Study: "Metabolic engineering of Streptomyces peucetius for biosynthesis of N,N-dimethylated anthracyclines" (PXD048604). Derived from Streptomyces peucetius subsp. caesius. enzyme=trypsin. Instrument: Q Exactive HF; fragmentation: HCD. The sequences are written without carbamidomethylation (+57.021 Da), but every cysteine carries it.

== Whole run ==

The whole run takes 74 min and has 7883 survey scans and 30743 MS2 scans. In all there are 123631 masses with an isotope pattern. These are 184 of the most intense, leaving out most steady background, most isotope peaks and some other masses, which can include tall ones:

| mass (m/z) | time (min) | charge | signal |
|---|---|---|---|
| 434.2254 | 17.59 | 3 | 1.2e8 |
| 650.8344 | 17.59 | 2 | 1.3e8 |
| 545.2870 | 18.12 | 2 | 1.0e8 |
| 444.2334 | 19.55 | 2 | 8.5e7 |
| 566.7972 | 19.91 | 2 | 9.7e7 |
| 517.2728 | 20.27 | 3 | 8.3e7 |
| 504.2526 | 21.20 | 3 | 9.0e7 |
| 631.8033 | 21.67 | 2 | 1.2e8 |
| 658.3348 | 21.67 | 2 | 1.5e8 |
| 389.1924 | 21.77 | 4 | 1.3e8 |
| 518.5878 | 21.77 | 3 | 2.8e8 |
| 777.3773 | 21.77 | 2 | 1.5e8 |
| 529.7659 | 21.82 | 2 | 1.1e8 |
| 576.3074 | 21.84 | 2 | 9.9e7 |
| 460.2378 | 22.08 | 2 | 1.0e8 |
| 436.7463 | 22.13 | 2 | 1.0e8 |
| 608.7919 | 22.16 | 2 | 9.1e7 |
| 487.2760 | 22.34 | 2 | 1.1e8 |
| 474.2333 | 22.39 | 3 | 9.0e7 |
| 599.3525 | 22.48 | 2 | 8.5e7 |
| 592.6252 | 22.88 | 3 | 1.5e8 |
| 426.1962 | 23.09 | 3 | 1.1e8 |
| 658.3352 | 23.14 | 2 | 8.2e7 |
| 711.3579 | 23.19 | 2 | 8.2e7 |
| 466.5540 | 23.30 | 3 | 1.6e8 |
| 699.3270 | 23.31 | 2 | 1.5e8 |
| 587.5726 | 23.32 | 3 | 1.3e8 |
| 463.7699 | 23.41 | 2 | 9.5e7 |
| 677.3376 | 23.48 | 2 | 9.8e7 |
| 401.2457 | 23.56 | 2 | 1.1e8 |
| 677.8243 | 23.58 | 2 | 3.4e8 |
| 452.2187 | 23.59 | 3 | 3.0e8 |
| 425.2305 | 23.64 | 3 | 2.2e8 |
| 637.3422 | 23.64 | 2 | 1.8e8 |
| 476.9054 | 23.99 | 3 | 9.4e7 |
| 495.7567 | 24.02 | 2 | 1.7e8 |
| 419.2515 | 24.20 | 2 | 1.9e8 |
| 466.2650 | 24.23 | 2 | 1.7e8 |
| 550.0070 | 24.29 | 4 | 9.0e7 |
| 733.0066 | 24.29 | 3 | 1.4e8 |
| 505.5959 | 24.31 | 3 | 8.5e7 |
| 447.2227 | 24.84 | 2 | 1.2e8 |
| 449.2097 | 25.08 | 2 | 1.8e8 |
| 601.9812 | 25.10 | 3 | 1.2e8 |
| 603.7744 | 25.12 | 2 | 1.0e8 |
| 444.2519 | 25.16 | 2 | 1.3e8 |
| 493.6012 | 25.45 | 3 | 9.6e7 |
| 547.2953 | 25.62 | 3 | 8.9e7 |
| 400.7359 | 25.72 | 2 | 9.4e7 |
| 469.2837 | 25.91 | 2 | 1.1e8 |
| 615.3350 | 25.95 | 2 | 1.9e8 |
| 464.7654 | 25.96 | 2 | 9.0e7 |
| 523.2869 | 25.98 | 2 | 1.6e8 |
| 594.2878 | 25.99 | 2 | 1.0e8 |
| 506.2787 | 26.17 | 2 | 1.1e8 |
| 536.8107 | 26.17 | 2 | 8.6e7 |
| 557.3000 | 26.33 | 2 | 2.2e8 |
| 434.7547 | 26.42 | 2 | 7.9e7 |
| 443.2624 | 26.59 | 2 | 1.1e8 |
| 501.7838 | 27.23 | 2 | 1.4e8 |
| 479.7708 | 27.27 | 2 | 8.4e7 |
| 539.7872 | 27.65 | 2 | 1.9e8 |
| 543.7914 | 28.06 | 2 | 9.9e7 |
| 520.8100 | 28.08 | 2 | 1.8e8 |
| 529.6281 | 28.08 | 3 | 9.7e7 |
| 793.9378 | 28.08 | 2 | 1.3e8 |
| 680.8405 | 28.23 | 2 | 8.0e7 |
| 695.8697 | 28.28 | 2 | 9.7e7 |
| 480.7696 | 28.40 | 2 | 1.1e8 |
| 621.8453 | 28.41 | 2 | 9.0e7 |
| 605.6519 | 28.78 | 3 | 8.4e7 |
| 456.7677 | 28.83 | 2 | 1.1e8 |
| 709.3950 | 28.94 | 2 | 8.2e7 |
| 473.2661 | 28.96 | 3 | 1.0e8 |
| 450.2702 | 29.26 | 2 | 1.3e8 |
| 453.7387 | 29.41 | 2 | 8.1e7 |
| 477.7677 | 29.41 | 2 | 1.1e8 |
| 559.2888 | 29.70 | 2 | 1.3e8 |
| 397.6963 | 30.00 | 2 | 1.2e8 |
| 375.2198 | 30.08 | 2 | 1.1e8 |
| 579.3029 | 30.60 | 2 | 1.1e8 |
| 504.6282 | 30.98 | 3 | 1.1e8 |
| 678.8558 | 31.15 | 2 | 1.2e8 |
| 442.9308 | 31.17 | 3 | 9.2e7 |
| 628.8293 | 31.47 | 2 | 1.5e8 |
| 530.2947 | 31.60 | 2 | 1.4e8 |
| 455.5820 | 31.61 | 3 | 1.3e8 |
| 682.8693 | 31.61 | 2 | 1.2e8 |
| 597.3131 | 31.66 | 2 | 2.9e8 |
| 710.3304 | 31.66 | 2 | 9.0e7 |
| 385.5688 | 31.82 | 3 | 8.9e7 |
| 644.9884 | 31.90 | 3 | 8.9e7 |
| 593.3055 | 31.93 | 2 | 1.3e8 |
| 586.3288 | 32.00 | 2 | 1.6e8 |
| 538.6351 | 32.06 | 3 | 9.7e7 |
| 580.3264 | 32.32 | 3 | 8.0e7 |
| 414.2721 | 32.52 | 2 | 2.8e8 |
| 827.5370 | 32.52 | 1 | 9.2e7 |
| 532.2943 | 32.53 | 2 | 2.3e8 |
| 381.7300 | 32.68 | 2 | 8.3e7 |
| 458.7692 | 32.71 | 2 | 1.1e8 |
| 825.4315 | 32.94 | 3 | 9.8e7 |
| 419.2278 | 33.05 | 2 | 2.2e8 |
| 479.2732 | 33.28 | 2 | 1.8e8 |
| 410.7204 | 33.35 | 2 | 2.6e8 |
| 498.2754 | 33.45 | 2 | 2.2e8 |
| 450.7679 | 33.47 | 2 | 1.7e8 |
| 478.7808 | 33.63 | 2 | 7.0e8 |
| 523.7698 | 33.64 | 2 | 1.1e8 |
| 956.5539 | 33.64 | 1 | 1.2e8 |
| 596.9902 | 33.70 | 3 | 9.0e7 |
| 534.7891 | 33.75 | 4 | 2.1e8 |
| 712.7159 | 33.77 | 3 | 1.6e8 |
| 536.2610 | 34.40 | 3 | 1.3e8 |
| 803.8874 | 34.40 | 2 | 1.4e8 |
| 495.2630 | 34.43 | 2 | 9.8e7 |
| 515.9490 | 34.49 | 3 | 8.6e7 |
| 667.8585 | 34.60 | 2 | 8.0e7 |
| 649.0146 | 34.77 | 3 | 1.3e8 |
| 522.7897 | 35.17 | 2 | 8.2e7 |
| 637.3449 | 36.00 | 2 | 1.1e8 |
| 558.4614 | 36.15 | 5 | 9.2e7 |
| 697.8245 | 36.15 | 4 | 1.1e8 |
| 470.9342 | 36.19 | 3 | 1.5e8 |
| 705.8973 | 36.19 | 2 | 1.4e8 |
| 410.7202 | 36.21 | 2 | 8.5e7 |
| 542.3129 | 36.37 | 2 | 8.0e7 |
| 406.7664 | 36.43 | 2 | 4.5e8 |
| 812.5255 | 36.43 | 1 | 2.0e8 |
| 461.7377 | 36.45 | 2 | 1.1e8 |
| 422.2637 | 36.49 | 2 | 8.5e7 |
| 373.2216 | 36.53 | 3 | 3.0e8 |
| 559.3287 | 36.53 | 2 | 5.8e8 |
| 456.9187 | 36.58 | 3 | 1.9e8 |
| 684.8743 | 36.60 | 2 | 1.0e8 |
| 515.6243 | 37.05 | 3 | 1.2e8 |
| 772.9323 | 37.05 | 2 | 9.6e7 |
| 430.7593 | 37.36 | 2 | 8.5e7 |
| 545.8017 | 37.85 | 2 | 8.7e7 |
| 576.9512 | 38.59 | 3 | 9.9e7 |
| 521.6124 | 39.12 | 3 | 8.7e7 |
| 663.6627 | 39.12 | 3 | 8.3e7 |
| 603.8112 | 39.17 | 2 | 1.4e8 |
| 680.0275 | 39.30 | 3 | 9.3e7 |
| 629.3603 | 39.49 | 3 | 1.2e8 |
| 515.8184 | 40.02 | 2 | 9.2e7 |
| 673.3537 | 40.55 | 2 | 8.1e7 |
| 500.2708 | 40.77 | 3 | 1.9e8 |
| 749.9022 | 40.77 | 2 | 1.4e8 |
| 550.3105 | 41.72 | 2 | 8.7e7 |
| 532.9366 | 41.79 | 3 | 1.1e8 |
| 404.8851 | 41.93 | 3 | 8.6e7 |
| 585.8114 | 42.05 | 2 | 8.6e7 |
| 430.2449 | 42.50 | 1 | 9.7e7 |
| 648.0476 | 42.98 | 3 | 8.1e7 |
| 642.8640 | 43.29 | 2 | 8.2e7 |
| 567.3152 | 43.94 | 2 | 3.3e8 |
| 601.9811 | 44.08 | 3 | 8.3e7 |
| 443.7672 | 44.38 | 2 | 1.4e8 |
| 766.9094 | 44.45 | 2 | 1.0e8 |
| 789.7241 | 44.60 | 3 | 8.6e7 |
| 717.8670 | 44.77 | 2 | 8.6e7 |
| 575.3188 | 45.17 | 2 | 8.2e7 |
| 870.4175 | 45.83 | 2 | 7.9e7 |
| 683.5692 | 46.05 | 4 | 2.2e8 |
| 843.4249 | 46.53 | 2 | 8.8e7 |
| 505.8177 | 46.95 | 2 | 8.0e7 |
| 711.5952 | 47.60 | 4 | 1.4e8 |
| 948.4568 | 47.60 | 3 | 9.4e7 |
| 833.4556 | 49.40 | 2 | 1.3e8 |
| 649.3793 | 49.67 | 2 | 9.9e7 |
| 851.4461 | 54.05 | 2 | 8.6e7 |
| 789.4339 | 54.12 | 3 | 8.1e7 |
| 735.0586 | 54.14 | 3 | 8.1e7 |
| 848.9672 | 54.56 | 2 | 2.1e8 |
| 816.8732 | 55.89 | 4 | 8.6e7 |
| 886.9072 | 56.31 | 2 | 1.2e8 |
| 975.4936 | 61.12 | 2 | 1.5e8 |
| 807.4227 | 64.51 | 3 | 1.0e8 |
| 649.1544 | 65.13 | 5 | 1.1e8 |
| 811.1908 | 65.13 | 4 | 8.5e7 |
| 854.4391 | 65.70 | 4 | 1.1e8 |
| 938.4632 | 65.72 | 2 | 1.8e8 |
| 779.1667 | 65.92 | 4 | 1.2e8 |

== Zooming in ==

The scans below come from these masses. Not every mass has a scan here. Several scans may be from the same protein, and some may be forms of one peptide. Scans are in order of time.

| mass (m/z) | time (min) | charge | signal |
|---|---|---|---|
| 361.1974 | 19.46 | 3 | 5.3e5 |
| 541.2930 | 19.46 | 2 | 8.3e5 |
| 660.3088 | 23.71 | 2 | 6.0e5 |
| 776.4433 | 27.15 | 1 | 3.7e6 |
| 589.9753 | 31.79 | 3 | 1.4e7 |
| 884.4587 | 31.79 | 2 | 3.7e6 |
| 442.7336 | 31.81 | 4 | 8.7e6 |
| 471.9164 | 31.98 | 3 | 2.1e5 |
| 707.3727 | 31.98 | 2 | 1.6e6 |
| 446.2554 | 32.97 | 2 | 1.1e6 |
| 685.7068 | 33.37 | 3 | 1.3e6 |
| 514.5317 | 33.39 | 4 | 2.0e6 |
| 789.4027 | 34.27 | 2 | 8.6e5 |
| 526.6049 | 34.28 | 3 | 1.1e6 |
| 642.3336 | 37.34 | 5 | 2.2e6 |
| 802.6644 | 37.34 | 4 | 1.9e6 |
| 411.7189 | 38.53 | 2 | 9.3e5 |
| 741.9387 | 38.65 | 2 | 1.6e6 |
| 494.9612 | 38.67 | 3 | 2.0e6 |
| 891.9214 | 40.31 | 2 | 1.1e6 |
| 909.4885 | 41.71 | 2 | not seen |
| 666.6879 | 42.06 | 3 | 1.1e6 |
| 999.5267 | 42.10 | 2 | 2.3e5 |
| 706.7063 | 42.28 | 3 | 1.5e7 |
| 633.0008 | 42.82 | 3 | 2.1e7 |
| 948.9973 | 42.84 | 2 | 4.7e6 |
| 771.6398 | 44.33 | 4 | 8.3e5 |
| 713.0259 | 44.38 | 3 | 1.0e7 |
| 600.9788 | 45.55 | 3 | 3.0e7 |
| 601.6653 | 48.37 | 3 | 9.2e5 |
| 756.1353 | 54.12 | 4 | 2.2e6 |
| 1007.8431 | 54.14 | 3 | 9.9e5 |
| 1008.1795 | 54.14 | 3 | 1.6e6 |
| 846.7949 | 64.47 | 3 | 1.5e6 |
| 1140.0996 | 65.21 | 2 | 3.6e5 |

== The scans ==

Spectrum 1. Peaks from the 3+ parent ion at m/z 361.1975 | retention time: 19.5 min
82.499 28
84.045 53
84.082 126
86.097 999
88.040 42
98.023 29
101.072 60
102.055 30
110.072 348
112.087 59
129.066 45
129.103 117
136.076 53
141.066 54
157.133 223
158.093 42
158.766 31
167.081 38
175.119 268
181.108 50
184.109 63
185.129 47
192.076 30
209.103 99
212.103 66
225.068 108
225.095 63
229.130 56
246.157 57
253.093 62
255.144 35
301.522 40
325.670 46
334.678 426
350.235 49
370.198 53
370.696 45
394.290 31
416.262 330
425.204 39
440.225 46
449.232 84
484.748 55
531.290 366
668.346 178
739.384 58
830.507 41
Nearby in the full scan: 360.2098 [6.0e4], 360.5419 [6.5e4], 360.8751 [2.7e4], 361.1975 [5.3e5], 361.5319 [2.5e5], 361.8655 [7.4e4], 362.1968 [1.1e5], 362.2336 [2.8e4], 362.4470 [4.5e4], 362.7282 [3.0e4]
ID: LAGTAHDGIAR - 0.99
Source protein: P1 family peptidase (OGH68_15050, A0ABY6II09)
Assigned peaks: y1+ = 175.119; y2+ = 246.157; y4+ = 416.262; y5+ = 531.290; y6+ = 668.346; y6++ = 334.678; y7+ = 739.384; y7++ = 370.198; y9++ = 449.232; y10++ = 484.748; b2+ = 185.129; y1-NH3+ = 158.093; y2-NH3+ = 229.130; y6-H2O++ = 325.670; y9-H2O++ = 440.225; a2+ = 157.133; AG-CO internal = 101.072; AG internal = 129.066; AH-CO internal = 181.108; AH internal = 209.103; HD internal = 253.093; immonium L/I = 86.097; immonium D = 88.040; immonium H = 110.072; immonium R-NH3 = 112.087

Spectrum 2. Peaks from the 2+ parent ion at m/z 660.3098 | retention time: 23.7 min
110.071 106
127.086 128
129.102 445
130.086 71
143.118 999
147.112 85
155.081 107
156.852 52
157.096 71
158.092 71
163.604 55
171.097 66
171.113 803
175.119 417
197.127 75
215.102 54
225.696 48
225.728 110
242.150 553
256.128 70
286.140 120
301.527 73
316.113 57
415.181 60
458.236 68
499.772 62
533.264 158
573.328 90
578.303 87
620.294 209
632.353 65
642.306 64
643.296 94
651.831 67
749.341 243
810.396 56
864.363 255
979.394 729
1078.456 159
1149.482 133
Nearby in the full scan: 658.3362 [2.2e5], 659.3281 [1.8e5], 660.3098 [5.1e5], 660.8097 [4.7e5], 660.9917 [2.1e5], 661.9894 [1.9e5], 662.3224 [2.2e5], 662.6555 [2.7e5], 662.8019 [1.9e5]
ID: GIAVDDESGTAER - 0.99
Assigned peaks: y1+ = 175.119; y5+ = 533.264; y6+ = 620.294; y7+ = 749.341; y8+ = 864.363; y9+ = 979.394; y10+ = 1078.456; y11+ = 1149.482; b2+ = 171.113; b3+ = 242.150; y1-NH3+ = 158.092; y4-H2O+ = 458.236; a2+ = 143.118; VD internal = 215.102; AVD internal = 286.140

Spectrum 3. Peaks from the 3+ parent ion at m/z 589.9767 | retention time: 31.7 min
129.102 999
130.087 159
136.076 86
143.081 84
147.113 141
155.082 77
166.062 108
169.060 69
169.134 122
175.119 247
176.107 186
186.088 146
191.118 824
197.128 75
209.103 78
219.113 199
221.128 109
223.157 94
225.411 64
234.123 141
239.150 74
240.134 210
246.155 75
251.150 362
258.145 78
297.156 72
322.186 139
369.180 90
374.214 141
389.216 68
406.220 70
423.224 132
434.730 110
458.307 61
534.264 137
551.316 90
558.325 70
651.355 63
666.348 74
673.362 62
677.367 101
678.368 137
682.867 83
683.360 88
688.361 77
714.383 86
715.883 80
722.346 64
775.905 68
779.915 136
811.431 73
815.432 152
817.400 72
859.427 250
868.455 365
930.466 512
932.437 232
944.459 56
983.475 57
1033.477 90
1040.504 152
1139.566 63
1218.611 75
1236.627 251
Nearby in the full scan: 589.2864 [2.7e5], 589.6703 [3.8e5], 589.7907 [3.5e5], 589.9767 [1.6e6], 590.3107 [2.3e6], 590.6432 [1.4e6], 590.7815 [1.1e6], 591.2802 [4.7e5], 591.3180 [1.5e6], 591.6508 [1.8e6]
ID: AFGQKPVGNGPYKFEK selected as M+1 - 0.90
Source protein: ABC transporter substrate-binding protein (OGH68_23870, A0ABY6IDD0)
Assigned peaks: y1+ = 147.113; y3+ = 423.224; y4+ = 551.316; y5+ = 714.383; y6+ = 811.431; y6++ = 406.220; y7+ = 868.455; y7++ = 434.730; b2+ = 219.113; y1-H2O+ = 129.102; y1-NH3+ = 130.087; y2-H2O+ = 258.145; y11-NH3+ = 1218.611; y12-H2O++ = 673.362; a2+ = 191.118; PYK internal = 389.216; immonium Y = 136.076

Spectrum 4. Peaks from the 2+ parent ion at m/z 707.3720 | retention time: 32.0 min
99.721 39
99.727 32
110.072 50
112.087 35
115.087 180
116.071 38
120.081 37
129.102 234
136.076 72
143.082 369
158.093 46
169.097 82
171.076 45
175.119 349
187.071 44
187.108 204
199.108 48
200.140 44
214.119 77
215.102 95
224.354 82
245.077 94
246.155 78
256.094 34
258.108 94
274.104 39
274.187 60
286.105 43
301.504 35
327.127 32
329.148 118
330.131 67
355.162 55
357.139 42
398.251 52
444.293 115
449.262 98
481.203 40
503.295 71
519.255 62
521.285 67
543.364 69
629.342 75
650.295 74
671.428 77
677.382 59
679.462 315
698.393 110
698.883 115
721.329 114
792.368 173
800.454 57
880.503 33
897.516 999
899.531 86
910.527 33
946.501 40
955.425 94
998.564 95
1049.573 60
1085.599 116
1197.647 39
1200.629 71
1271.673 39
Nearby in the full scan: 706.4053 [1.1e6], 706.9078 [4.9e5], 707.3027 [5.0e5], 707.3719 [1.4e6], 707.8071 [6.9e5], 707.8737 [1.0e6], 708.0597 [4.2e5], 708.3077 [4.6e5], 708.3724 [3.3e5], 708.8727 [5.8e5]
ID: AAADSTPEQVGIVR - 0.99
Source protein: GntR family transcriptional regulator (OGH68_16800, A0ABY6IB81)
Assigned peaks: y1+ = 175.119; y2+ = 274.187; y4+ = 444.293; y5+ = 543.364; y6+ = 671.428; y7+ = 800.454; y8+ = 897.516; y8++ = 449.262; y9+ = 998.564; y10+ = 1085.599; y11+ = 1200.629; y12+ = 1271.673; b2+ = 143.082; b3+ = 214.119; b4+ = 329.148; y1-NH3+ = 158.093; a2+ = 115.087; AD internal = 187.071; TP internal = 199.108; ADS-H2O internal = 256.094; EQ internal = 258.108; ADS internal = 274.104; PEQ internal = 355.162; immonium R-NH3 = 112.087

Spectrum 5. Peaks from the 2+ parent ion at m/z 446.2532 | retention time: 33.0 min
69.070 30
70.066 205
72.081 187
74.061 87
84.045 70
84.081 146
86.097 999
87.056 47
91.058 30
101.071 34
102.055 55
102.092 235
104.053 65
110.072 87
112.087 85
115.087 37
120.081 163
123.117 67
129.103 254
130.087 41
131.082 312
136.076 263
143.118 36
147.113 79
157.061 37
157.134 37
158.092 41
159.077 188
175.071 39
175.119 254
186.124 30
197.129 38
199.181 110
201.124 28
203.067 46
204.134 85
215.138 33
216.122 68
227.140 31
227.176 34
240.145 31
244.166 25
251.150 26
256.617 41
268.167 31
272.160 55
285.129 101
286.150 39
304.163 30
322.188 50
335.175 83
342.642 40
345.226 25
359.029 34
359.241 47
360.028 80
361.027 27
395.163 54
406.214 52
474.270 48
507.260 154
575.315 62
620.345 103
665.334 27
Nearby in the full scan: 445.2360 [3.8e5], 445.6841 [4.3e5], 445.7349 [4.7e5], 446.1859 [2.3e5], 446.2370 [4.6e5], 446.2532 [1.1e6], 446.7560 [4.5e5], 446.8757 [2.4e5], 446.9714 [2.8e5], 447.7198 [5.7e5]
ID: SAIITAMGK - 0.99
Source protein: Peptidoglycan-binding protein (OGH68_02520, A0ABY6I114)
Assigned peaks: y1+ = 147.113; y2+ = 204.134; y3+ = 335.175; y4+ = 406.214; y5+ = 507.260; y6+ = 620.345; b2+ = 159.077; b3+ = 272.160; y1-H2O+ = 129.103; y1-NH3+ = 130.087; y2-H2O+ = 186.124; a2+ = 131.082; a3+ = 244.166; immonium T = 74.061; immonium K-NH3 = 84.081; immonium L/I = 86.097; immonium M = 104.053

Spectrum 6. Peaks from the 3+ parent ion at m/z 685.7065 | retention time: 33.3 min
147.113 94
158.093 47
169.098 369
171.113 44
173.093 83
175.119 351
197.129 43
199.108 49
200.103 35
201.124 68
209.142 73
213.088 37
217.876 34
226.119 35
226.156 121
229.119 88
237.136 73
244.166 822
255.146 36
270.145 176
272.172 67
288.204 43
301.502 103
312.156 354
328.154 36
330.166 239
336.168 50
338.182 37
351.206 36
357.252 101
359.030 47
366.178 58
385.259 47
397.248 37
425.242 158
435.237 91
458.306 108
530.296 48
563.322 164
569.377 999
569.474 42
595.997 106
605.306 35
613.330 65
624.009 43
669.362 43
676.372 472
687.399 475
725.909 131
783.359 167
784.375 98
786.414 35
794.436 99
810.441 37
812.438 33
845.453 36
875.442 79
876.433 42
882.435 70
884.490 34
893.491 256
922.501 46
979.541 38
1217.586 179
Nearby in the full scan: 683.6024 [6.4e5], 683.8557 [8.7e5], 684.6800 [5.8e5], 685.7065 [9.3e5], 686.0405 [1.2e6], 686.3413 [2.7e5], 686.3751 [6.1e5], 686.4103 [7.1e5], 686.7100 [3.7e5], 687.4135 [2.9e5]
ID: PATPTHVPEPSRTDPALIR - 0.99
Assigned peaks: y1+ = 175.119; y2+ = 288.204; y5+ = 569.377; y10++ = 563.322; y12++ = 676.372; y13++ = 725.909; y14++ = 794.436; y16++ = 893.491; y16+++ = 595.997; y18++ = 979.541; b2+ = 169.098; b3+ = 270.145; b6+ = 605.306; y1-NH3+ = 158.093; y16-H2O++ = 884.490; b17-H2O++ = 875.442; TP-CO internal = 171.113; AT internal = 173.093; VP internal = 197.129; TP internal = 199.108; HV-CO internal = 209.142; DP internal = 213.088; HV internal = 237.136; PTH internal = 336.168; THV internal = 338.182; PTHV internal = 435.237

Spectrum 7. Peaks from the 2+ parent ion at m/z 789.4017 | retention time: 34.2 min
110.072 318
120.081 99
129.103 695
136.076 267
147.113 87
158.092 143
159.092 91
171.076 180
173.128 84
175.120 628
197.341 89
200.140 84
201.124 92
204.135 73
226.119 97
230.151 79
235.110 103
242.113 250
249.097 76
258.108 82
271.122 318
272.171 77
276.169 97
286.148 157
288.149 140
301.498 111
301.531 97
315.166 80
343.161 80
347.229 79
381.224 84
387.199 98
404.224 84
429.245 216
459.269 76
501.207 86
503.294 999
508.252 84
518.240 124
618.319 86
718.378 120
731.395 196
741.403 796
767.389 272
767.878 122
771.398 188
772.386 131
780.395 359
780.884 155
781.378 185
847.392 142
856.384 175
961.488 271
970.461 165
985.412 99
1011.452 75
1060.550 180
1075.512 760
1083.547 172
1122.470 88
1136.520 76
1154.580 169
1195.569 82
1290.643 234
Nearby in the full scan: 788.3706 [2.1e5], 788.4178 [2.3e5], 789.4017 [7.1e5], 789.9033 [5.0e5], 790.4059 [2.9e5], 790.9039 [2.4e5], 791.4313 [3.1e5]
ID: MRTEVTEIDVTGAR - 0.99
Assigned peaks: y1+ = 175.120; y4+ = 404.224; y5+ = 503.294; y6+ = 618.319; y7+ = 731.395; y9+ = 961.488; y10+ = 1060.550; y12+ = 1290.643; b2+ = 288.149; b4+ = 518.240; b7+ = 847.392; b9+ = 1075.512; y1-NH3+ = 158.092; y3-NH3+ = 286.148; y4-NH3+ = 387.199; b2-NH3+ = 271.122; b4-NH3+ = 501.207; precursor-H2O++ = 780.395; precursor-NH3++ = 780.884; VT-CO internal = 173.128; VT internal = 201.124

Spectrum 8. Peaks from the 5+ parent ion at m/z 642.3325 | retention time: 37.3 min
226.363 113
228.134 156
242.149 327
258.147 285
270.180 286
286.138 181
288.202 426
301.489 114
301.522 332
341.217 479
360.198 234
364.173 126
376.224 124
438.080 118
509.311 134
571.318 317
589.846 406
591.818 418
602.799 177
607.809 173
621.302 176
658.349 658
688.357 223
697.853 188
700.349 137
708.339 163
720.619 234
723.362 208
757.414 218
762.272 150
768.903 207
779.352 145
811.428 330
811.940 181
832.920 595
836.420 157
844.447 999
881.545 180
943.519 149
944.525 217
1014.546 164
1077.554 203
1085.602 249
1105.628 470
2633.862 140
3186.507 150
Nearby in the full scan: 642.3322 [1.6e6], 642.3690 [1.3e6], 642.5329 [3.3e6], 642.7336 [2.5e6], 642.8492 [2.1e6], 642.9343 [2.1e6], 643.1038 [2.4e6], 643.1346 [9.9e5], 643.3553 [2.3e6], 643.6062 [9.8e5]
ID: TDLQPRPIDAADHLGAAAPDHTGRGSAVEIR - 0.60
Assigned peaks: y2+ = 288.202; y9+ = 944.525; y11++ = 591.818; y13++ = 697.853; y15++ = 768.903; y17++ = 832.920; b16++ = 836.420; y22-H2O++ = 1077.554; LGA internal = 242.149
Further peaks fit a co-eluting peptide: VVAAVSVSGPIER/2 at m/z 642.37, with b3+ = 270.180; b4+ = 341.217; y5+ = 571.318; y6+ = 658.349; y7+ = 757.414; y8+ = 844.447; y9+ = 943.519

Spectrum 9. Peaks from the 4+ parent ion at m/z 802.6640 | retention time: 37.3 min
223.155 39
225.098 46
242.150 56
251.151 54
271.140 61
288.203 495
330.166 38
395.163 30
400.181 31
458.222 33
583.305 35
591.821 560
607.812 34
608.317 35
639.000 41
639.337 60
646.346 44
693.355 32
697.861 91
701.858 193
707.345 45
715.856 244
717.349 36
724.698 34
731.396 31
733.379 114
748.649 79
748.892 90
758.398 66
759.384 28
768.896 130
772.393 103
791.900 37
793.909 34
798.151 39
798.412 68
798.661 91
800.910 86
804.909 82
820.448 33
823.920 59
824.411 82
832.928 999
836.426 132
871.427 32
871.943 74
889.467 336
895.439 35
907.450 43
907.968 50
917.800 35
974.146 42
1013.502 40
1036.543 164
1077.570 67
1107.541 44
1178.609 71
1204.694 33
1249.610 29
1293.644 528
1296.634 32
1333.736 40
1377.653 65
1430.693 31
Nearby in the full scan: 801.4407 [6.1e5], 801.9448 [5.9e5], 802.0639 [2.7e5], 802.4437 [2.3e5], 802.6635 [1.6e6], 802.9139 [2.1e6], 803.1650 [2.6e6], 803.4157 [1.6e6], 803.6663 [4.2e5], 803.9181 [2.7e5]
ID: TDLQPRPIDAADHLGAAAPDHTGRGSAVEIR - 0.90
Assigned peaks: y2+ = 288.203; y7+ = 731.396; y11++ = 591.821; y13++ = 697.861; y14++ = 733.379; y15++ = 768.896; y17++ = 832.928; y18++ = 889.467; y19+++ = 639.000; y22+++ = 724.698; b3+ = 330.166; b4+ = 458.222; b9+ = 1036.543; b11+ = 1178.609; b12+ = 1293.644; b13+ = 1430.693; b13++ = 715.856; b14++ = 772.393; b15++ = 800.910; b16++ = 836.426; b17++ = 871.943; b18++ = 907.450; b20++ = 1013.502; b29+++ = 974.146; y11-NH3++ = 583.305; y17-H2O++ = 823.920; y17-NH3++ = 824.411; b13-NH3++ = 707.345; b15-H2O++ = 791.900; precursor-H2O++++ = 798.151; precursor-NH3++++ = 798.412; HL-CO internal = 223.155; LQ internal = 242.150; HL internal = 251.151; GAAA internal = 271.140; y19+++ iso1 = 639.337; precursor-NH3++++ iso1 = 798.661

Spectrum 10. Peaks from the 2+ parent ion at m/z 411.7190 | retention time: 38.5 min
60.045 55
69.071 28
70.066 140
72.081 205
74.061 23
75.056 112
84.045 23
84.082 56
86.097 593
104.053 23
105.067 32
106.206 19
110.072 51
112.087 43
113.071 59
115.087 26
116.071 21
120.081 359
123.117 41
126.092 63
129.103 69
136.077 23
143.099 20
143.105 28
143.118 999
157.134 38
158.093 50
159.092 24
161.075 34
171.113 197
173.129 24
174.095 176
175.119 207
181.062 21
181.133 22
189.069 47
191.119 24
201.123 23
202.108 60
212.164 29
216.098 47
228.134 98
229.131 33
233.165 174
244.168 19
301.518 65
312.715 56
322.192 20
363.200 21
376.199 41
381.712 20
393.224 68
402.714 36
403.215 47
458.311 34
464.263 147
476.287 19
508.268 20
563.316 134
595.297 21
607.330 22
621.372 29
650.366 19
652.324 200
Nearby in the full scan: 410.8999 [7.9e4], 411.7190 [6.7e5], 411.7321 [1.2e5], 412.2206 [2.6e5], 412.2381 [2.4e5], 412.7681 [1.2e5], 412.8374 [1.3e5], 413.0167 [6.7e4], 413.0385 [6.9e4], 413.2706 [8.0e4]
ID: GIGMAFAR - 0.99
Assigned peaks: y1+ = 175.119; y3+ = 393.224; y4+ = 464.263; y5+ = 595.297; y6+ = 652.324; b2+ = 171.113; b3+ = 228.134; y1-NH3+ = 158.093; y2-NH3+ = 229.131; y3-NH3+ = 376.199; a2+ = 143.118; precursor-H2O++ = 402.714; GM-CO internal = 161.075; GM internal = 189.069; immonium L/I = 86.097; immonium M = 104.053; immonium R-NH3 = 112.087; immonium F = 120.081

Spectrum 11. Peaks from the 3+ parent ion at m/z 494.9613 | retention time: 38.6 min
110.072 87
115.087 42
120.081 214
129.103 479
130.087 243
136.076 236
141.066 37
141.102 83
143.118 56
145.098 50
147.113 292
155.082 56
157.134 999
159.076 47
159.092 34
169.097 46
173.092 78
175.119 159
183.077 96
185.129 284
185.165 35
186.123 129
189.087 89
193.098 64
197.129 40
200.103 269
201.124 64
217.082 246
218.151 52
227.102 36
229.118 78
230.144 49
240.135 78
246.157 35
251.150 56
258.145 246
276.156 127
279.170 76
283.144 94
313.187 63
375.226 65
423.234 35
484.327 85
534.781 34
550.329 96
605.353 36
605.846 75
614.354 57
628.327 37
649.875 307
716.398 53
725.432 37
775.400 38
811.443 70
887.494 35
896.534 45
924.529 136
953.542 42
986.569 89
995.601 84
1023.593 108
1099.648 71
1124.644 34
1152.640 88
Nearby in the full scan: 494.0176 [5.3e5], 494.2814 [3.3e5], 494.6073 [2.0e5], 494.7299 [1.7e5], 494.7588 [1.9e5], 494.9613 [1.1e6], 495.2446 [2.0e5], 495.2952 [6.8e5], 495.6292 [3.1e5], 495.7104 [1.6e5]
ID: AIAQIVDRGALVEK - 0.99
Assigned peaks: y1+ = 147.113; y2+ = 276.156; y3+ = 375.226; y8+ = 887.494; y9+ = 986.569; y10+ = 1099.648; y10++ = 550.329; y11++ = 614.354; y12++ = 649.875; b2+ = 185.129; b9+ = 924.529; y1-H2O+ = 129.103; y1-NH3+ = 130.087; y2-H2O+ = 258.145; y11-H2O++ = 605.353; y11-NH3++ = 605.846; a2+ = 157.134; a9+ = 896.534; AQ internal = 200.103; VE-CO internal = 201.124; VE internal = 229.118; IAQ internal = 313.187

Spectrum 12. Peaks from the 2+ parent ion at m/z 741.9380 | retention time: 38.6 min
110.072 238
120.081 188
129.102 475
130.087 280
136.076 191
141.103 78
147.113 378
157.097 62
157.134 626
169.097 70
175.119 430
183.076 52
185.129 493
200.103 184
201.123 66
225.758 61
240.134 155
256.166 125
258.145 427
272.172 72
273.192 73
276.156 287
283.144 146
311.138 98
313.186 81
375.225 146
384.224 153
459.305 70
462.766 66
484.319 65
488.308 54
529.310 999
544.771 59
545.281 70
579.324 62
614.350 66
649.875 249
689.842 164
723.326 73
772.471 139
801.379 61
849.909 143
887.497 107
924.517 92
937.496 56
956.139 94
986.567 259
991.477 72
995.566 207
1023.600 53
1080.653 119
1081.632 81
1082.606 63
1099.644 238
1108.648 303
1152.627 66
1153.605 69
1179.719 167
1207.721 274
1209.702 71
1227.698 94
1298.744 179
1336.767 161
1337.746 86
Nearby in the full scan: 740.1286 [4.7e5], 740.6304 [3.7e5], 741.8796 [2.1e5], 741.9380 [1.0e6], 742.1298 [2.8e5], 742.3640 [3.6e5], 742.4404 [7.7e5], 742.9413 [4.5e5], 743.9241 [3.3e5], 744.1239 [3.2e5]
The same neutral mass as scan 11, in a different charge state and at about the same time. The peaks in common include that scan's y1+, y2+, y3+, y8+, y9+, y10+, y11++ and y12++.
ID: AIAQIVDRGALVEK - 0.99
Assigned peaks: y1+ = 147.113; y2+ = 276.156; y3+ = 375.225; y4+ = 488.308; y7+ = 772.471; y8+ = 887.497; y9+ = 986.567; y10+ = 1099.644; y11+ = 1227.698; y11++ = 614.350; y12+ = 1298.744; y12++ = 649.875; b2+ = 185.129; b3+ = 256.166; b4+ = 384.224; b9+ = 924.517; b9++ = 462.766; b10+ = 995.566; b11+ = 1108.648; b12+ = 1207.721; b13+ = 1336.767; y1-H2O+ = 129.102; y1-NH3+ = 130.087; y2-H2O+ = 258.145; y10-H2O+ = 1081.632; y10-NH3+ = 1082.606; y11-H2O+ = 1209.702; a2+ = 157.134; a11+ = 1080.653; a12+ = 1179.719; AQ internal = 200.103; IAQ internal = 313.186

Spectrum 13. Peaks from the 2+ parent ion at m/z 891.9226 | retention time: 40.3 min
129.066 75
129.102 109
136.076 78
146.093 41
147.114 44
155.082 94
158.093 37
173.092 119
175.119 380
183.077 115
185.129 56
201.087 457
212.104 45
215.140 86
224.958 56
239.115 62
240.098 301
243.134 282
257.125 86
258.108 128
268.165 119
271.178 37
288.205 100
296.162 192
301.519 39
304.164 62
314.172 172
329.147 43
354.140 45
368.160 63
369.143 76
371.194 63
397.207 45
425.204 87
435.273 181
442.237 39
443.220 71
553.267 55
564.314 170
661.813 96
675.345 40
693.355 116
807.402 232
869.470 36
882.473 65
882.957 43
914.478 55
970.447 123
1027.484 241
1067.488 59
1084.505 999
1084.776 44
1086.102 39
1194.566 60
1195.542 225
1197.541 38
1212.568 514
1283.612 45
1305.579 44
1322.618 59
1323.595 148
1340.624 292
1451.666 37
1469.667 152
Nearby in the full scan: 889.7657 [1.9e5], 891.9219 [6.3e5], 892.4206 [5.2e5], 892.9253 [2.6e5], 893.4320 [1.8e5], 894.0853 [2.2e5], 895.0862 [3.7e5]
ID: EALEQQGGYNEEFIR - 0.99
Source protein: Glycosyltransferase family 2 protein (OGH68_13860, A0ABY6I9D7)
Assigned peaks: y1+ = 175.119; y2+ = 288.205; y3+ = 435.273; y4+ = 564.314; y5+ = 693.355; y6+ = 807.402; y8+ = 1027.484; y9+ = 1084.505; y10+ = 1212.568; y11+ = 1340.624; y12+ = 1469.667; b2+ = 201.087; b3+ = 314.172; b4+ = 443.220; y1-NH3+ = 158.093; y2-NH3+ = 271.178; y5-H2O+ = 675.345; y9-NH3+ = 1067.488; y10-H2O+ = 1194.566; y10-NH3+ = 1195.542; y11-H2O+ = 1322.618; y11-NH3+ = 1323.595; y11-H2O++ = 661.813; y12-H2O+ = 1451.666; b2-H2O+ = 183.077; b3-H2O+ = 296.162; b4-H2O+ = 425.204; b5-H2O+ = 553.267; a2+ = 173.092; AL internal = 185.129; LE-CO internal = 215.140; EQ-H2O internal = 240.098; LE internal = 243.134; QQ internal = 257.125; EQ internal = 258.108; LEQ internal = 371.194; immonium Y = 136.076

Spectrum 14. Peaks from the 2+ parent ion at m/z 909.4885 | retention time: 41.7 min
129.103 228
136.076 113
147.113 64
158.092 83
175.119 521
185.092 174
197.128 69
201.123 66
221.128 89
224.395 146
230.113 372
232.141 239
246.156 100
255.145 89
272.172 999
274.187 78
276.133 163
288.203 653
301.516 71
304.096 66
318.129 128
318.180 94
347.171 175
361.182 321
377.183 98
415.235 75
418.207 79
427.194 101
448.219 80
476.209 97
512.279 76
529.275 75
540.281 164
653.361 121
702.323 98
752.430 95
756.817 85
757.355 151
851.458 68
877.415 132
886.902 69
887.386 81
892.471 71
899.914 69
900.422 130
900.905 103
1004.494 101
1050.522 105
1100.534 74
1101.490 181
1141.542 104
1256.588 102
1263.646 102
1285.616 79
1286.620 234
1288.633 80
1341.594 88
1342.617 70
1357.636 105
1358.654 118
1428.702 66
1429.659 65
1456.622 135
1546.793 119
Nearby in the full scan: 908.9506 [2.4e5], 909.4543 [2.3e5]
ID: no peptide assigned

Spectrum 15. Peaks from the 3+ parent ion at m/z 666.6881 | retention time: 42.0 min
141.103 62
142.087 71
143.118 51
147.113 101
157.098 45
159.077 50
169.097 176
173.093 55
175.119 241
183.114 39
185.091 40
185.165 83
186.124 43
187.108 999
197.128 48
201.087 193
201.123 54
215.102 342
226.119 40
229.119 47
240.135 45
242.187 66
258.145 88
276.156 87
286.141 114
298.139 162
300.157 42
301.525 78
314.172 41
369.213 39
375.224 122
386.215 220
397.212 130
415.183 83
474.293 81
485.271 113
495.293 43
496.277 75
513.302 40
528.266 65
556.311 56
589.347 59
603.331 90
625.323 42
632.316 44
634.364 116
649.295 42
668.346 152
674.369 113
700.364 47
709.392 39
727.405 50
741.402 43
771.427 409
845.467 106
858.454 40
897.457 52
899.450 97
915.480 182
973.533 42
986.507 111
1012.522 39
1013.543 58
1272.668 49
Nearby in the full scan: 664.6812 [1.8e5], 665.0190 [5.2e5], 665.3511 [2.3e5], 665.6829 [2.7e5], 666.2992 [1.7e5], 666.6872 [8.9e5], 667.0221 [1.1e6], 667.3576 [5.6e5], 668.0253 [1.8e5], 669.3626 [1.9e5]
ID: DVAELKAN(+0.98)GLAGSPAEVVEK - 0.90
Assigned peaks: y1+ = 147.113; y2+ = 276.156; y3+ = 375.224; y4+ = 474.293; y5+ = 603.331; y6+ = 674.369; y7+ = 771.427; y7++ = 386.215; y8+ = 858.454; y9+ = 915.480; y10+ = 986.507; b2+ = 215.102; b3+ = 286.141; b4+ = 415.183; b5+ = 528.266; b7+ = 727.405; b9+ = 899.450; b10+ = 1012.522; y9-H2O+ = 897.457; b7-H2O+ = 709.392; a2+ = 187.108; a3+ = 258.145; PA-CO internal = 141.103; SP-CO internal = 157.098; PA internal = 169.097; AE-CO internal = 173.093; SP internal = 185.091; AE internal = 201.087; EV-CO internal = 201.123; EV internal = 229.119; LK internal = 242.187; PAE internal = 298.139; VAE internal = 300.157; AEL internal = 314.172; PAEVV internal = 496.277; PAEVVE internal = 625.323

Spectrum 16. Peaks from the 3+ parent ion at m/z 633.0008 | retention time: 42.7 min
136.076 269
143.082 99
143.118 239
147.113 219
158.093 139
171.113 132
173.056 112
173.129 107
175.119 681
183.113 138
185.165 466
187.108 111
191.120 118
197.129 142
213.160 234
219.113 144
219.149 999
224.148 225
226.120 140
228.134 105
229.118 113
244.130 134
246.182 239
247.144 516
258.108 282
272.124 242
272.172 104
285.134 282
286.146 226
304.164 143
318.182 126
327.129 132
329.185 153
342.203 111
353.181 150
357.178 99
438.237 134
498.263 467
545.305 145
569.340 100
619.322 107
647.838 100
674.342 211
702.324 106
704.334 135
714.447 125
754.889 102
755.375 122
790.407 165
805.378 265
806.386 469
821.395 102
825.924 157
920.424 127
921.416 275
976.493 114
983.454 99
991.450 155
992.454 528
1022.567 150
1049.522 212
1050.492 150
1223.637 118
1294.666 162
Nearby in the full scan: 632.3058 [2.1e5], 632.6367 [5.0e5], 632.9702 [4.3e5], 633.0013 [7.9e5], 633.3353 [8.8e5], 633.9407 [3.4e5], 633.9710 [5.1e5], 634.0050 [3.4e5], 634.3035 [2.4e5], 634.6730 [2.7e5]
ID: VFAADVADEHQLQQVVK - 0.99
Assigned peaks: y1+ = 147.113; y2+ = 246.182; y3++ = 173.129; y6+ = 714.447; y10+ = 1223.637; y11+ = 1294.666; y11++ = 647.838; y13++ = 754.889; y14++ = 790.407; y15++ = 825.924; b2+ = 247.144; b3+ = 318.182; b7+ = 674.342; b13-NH3++ = 704.334; a2+ = 219.149; AAD internal = 258.108; AADV internal = 357.178; QLQQ internal = 498.263

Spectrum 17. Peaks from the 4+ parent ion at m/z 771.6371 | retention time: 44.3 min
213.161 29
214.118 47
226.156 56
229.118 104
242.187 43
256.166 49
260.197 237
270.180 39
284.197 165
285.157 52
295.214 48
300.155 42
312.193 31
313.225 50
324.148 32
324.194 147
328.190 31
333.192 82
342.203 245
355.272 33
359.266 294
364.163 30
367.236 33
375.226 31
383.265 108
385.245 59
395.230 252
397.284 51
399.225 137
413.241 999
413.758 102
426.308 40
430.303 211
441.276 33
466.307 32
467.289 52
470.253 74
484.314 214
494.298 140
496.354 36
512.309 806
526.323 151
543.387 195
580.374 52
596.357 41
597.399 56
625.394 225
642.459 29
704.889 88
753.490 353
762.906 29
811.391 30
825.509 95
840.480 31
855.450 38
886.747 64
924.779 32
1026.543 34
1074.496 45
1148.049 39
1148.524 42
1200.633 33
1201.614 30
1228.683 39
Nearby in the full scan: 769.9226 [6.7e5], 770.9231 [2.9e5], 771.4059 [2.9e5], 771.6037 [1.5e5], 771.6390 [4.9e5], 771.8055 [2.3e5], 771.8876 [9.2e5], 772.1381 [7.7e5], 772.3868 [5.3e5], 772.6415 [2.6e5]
ID: AKLLPEHFSEYEVREGGDGEGTLVHWK - 0.90
Assigned peaks: y2+ = 333.192; y3+ = 470.253; y7+ = 840.480; y9+ = 1026.543; y19++ = 1074.496; y20++ = 1148.049; y21+++ = 811.391; y23+++ = 886.747; b3+ = 313.225; b4+ = 426.308; b7++ = 395.230; b3-H2O+ = 295.214

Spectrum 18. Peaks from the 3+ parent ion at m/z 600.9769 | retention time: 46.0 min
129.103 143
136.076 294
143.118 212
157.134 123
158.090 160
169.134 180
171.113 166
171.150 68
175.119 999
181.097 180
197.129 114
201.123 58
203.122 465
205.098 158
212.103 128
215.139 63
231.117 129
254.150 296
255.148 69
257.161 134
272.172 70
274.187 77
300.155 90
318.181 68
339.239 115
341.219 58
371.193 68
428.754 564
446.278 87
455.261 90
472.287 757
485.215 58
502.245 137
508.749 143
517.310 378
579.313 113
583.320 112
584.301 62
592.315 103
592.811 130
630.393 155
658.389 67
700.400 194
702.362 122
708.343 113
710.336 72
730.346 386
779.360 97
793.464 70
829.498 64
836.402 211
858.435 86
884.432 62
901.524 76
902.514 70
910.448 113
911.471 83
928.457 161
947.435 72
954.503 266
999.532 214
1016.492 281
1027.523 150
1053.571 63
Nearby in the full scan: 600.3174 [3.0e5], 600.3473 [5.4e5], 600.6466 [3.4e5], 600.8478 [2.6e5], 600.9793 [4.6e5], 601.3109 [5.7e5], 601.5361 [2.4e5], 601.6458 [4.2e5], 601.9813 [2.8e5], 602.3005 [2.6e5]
ID: VDGHGMLSPNYIATAVR - 0.99
Source protein: Glycosyltransferase family 2 protein (OGH68_13860, A0ABY6I9D7)
Assigned peaks: y1+ = 175.119; y2+ = 274.187; y4+ = 446.278; y5+ = 517.310; y6+ = 630.393; y7+ = 793.464; b4++ = 205.098; b7+ = 710.336; y1-NH3+ = 158.090; y2-NH3+ = 257.161; b8-H2O+ = 779.360; immonium Y = 136.076

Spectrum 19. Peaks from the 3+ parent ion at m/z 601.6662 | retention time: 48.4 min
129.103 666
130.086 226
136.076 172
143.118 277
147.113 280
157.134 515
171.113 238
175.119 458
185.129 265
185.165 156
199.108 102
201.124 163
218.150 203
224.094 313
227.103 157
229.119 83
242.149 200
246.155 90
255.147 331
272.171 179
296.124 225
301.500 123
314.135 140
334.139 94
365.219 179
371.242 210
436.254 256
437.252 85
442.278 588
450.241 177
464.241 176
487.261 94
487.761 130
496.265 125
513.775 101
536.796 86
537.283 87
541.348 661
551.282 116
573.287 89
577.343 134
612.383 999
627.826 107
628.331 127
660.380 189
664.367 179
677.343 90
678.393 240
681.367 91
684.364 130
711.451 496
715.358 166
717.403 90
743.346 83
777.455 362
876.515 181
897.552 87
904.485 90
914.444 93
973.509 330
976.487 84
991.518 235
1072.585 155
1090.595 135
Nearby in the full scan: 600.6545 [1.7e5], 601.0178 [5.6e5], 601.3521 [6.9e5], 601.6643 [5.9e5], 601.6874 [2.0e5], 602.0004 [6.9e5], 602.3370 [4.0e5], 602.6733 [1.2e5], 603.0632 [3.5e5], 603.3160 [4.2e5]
ID: LAGEKQYHVLLDAFAK - 0.99
Assigned peaks: y1+ = 147.113; y2+ = 218.150; y3+ = 365.219; y4+ = 436.254; y5+ = 551.282; y6+ = 664.367; y7+ = 777.455; y8+ = 876.515; b2+ = 185.129; b3+ = 242.149; b8++ = 464.241; b9++ = 513.775; b12++ = 684.364; y1-H2O+ = 129.103; y1-NH3+ = 130.086; y2-NH3+ = 201.124; a2+ = 157.134; DAF internal = 334.139; immonium Y = 136.076
Further peaks fit a co-eluting peptide: LVAHGVTPESVVAVAVPR/3 at m/z 601.02, with y1+ = 175.119; y2+ = 272.171; y3+ = 371.242; y4+ = 442.278; y5+ = 541.348; b6+ = 577.343; y6+ = 612.383; b7+ = 678.393; y7+ = 711.451; y9+ = 897.552; b9+ = 904.485; b10+ = 991.518; b11+ = 1090.595

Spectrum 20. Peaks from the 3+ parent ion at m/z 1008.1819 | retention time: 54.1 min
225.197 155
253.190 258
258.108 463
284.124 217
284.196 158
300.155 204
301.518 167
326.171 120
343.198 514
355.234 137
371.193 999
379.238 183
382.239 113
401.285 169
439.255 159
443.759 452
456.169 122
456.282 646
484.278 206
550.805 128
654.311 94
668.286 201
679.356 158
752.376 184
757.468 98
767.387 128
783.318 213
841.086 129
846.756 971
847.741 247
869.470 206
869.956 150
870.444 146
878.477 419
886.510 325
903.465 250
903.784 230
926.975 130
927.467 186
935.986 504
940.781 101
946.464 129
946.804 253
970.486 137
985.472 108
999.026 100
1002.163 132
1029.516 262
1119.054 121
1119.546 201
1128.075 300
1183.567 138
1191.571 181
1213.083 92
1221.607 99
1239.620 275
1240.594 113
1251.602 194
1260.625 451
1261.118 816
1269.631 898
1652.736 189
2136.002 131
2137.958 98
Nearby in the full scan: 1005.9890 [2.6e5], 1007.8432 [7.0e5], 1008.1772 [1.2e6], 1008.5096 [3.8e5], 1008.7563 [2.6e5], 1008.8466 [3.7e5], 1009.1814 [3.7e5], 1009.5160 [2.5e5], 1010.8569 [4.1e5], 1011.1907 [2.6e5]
ID: IAEGLPGEPTADDLREQEVDEARELLR selected as M+1 - 0.90
Assigned peaks: y3+ = 401.285; y6+ = 757.468; y6++ = 379.238; y7+ = 886.510; y7++ = 443.759; y9++ = 550.805; y11++ = 679.356; y14++ = 878.477; y15++ = 935.986; y19++ = 1128.075; y22++ = 1269.631; y25+++ = 946.464; b4+ = 371.193; b5+ = 484.278; b8+ = 767.387; b20+ = 2136.002; y7-NH3+ = 869.470; y14-NH3++ = 869.956; y15-H2O++ = 926.975; y15-NH3++ = 927.467; y19-H2O++ = 1119.054; y19-NH3++ = 1119.546; y20-H2O++ = 1183.567; y22-H2O++ = 1260.625; y22-NH3++ = 1261.118; a4+ = 343.198; a5+ = 456.282; precursor-NH3+++ = 1002.163; EQ internal = 258.108; PGE internal = 284.124; EGL internal = 300.155; y25+++ iso1 = 946.804

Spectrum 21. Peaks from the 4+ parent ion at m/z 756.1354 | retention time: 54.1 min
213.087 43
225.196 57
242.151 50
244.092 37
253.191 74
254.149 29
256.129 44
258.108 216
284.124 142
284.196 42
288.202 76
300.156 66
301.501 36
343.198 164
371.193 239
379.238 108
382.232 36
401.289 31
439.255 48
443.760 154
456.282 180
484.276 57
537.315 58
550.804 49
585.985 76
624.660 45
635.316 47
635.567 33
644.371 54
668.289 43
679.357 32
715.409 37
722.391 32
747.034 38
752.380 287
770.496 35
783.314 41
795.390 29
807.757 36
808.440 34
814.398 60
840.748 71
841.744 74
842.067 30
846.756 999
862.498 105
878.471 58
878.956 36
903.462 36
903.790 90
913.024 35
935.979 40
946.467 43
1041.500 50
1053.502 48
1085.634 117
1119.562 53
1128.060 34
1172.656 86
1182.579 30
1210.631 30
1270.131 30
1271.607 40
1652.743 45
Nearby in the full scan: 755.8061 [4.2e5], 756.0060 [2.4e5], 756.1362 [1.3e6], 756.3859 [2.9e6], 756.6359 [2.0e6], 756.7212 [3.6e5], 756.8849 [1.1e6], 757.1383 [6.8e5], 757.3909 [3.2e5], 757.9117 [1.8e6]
ID: IAEGLPGEPTADDLREQEVDEARELLR - 0.99
Assigned peaks: y2+ = 288.202; y3+ = 401.289; y6++ = 379.238; y7++ = 443.760; y9++ = 550.804; y11++ = 679.357; y14++ = 878.471; y14+++ = 585.985; y15++ = 935.979; y19++ = 1128.060; y19+++ = 752.380; y20+++ = 795.390; y21+++ = 814.398; y22+++ = 846.756; y24+++ = 903.462; y25+++ = 946.467; b4+ = 371.193; b5+ = 484.276; y19-NH3++ = 1119.562; a4+ = 343.198; a5+ = 456.282; EQ internal = 258.108; PGE internal = 284.124; EGL internal = 300.156; y24+++ iso1 = 903.790

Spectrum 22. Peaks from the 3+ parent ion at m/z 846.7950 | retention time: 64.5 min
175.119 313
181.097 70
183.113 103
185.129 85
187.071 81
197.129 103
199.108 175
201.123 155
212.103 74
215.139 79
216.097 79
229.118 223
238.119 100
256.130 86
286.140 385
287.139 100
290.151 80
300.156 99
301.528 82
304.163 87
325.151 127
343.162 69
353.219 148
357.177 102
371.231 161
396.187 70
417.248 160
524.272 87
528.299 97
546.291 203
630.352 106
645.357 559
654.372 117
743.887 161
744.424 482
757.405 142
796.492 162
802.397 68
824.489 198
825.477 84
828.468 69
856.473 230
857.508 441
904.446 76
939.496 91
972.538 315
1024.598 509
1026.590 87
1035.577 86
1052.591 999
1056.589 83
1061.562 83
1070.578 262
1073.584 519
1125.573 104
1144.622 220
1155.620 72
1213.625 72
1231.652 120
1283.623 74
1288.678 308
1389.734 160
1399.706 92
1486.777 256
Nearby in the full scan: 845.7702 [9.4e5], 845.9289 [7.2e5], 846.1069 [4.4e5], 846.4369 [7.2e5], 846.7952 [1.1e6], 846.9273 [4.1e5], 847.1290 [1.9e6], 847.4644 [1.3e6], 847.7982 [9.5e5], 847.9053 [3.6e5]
ID: LDGIAMRVPVPTGSATDLVVELER - 0.99
Assigned peaks: y1+ = 175.119; y2+ = 304.163; y3+ = 417.248; y4+ = 546.291; y5+ = 645.357; y6+ = 744.424; y7+ = 857.508; y8+ = 972.538; y9+ = 1073.584; y10+ = 1144.622; y11+ = 1231.652; y12+ = 1288.678; y13+ = 1389.734; y14+ = 1486.777; y14++ = 743.887; y20++ = 1070.578; y22++ = 1155.620; b2+ = 229.118; b3+ = 286.140; b7+ = 757.405; b8+ = 856.473; b10+ = 1052.591; b21++ = 1061.562; y2-NH3+ = 287.139; y9-H2O++ = 528.299; b10-NH3+ = 1035.577; a2+ = 201.123; a10+ = 1024.598; PT-H2O internal = 181.097; IA internal = 185.129; VP internal = 197.129; PT internal = 199.108; GSA internal = 216.097; PTG-H2O internal = 238.119; PTG internal = 256.130; PTGS internal = 343.162; DGIA internal = 357.177

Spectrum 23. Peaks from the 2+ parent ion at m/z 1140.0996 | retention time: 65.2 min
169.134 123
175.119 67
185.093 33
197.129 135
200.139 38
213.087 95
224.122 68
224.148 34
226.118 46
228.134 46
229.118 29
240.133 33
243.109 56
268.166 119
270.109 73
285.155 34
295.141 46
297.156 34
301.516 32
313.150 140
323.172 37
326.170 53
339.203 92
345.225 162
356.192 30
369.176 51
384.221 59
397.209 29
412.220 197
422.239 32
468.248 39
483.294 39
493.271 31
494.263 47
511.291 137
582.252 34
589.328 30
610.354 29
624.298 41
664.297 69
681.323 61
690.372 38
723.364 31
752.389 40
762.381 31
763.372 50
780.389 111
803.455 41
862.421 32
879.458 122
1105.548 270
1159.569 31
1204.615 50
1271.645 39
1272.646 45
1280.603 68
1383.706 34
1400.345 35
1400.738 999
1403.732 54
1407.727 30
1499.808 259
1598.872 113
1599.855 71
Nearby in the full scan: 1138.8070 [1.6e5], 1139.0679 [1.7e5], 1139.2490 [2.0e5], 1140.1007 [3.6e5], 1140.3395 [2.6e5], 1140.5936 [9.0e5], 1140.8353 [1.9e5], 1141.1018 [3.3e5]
ID: VGPDPSQVVPVVPAACVFDLGR - 0.90
Source protein: P1 family peptidase (OGH68_15050, A0ABY6II09)
Assigned peaks: y1+ = 175.119; y3+ = 345.225; y10+ = 1105.548; y11+ = 1204.615; y13+ = 1400.738; y14+ = 1499.808; y15+ = 1598.872; b4+ = 369.176; b7+ = 681.323; b8+ = 780.389; b9+ = 879.458; y13-NH3+ = 1383.706; b7-NH3+ = 664.297; b8-H2O+ = 762.381; VP-CO internal = 169.134; PS internal = 185.093; VP internal = 197.129; QV-CO internal = 200.139; PD internal = 213.087; QV internal = 228.134; DL internal = 229.118; PAA internal = 240.133; VPA internal = 268.166; GPD internal = 270.109; PSQ-H2O internal = 295.141; PSQ internal = 313.150; VPAA internal = 339.203; PSQV internal = 412.220; PSQVV internal = 511.291; PDPSQV internal = 624.298

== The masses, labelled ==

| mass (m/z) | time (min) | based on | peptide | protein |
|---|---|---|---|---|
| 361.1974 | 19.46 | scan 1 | LAGTAHDGIAR | P1 family peptidase (A0ABY6II09) |
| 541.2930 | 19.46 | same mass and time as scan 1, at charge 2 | LAGTAHDGIAR | P1 family peptidase (A0ABY6II09) |
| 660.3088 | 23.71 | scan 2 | GIAVDDESGTAER | - |
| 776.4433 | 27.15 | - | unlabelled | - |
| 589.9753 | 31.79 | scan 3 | AFGQKPVGNGPYKFEK selected as M+1 | ABC transporter substrate-binding protein (A0ABY6IDD0) |
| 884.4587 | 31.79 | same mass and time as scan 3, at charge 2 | AFGQKPVGNGPYKFEK selected as M+1 | ABC transporter substrate-binding protein (A0ABY6IDD0) |
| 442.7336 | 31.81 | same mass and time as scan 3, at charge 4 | AFGQKPVGNGPYKFEK selected as M+1 | ABC transporter substrate-binding protein (A0ABY6IDD0) |
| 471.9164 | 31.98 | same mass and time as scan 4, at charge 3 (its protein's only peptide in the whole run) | AAADSTPEQVGIVR | GntR family transcriptional regulator (A0ABY6IB81) (rests on one peptide) |
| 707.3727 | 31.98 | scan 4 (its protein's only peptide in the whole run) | AAADSTPEQVGIVR | GntR family transcriptional regulator (A0ABY6IB81) (rests on one peptide) |
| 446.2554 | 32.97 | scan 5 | SAIITAMGK | Peptidoglycan-binding protein (A0ABY6I114) |
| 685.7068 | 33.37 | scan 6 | PATPTHVPEPSRTDPALIR | - |
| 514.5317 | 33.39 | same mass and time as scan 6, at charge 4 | PATPTHVPEPSRTDPALIR | - |
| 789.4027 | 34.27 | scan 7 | MRTEVTEIDVTGAR | - |
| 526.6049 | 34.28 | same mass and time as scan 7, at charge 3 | MRTEVTEIDVTGAR | - |
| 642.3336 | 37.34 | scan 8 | TDLQPRPIDAADHLGAAAPDHTGRGSAVEIR (uncertain) | - |
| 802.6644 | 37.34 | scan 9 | TDLQPRPIDAADHLGAAAPDHTGRGSAVEIR | - |
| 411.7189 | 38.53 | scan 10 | GIGMAFAR | - |
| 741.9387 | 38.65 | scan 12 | AIAQIVDRGALVEK | - |
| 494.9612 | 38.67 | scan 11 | AIAQIVDRGALVEK | - |
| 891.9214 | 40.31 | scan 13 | EALEQQGGYNEEFIR | Glycosyltransferase family 2 protein (A0ABY6I9D7) |
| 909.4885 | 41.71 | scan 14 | unlabelled | - |
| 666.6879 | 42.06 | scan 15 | DVAELKAN(+0.98)GLAGSPAEVVEK | - |
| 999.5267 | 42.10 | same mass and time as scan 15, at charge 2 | DVAELKAN(+0.98)GLAGSPAEVVEK | - |
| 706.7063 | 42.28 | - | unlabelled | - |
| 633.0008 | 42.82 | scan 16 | VFAADVADEHQLQQVVK | - |
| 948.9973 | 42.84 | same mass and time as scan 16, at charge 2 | VFAADVADEHQLQQVVK | - |
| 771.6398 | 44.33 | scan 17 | AKLLPEHFSEYEVREGGDGEGTLVHWK | - |
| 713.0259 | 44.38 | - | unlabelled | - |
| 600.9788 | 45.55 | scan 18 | VDGHGMLSPNYIATAVR | Glycosyltransferase family 2 protein (A0ABY6I9D7) |
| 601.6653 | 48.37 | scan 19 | LAGEKQYHVLLDAFAK | - |
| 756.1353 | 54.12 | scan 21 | IAEGLPGEPTADDLREQEVDEARELLR | - |
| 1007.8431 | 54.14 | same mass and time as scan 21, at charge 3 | IAEGLPGEPTADDLREQEVDEARELLR | - |
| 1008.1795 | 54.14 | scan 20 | IAEGLPGEPTADDLREQEVDEARELLR selected as M+1 | - |
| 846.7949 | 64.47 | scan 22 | LDGIAMRVPVPTGSATDLVVELER | - |
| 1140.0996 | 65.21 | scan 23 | VGPDPSQVVPVVPAACVFDLGR | P1 family peptidase (A0ABY6II09) |

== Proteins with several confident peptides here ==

- Scans 1 and 23: 2 peptides of P1 family peptidase (OGH68_15050, A0ABY6II09). These scans cover residues 103-124 and 266-276 of its 350 residues.
- Scans 13 and 18: 2 peptides of Glycosyltransferase family 2 protein (OGH68_13860, A0ABY6I9D7). These scans cover residues 92-108 and 169-183 of its 338 residues.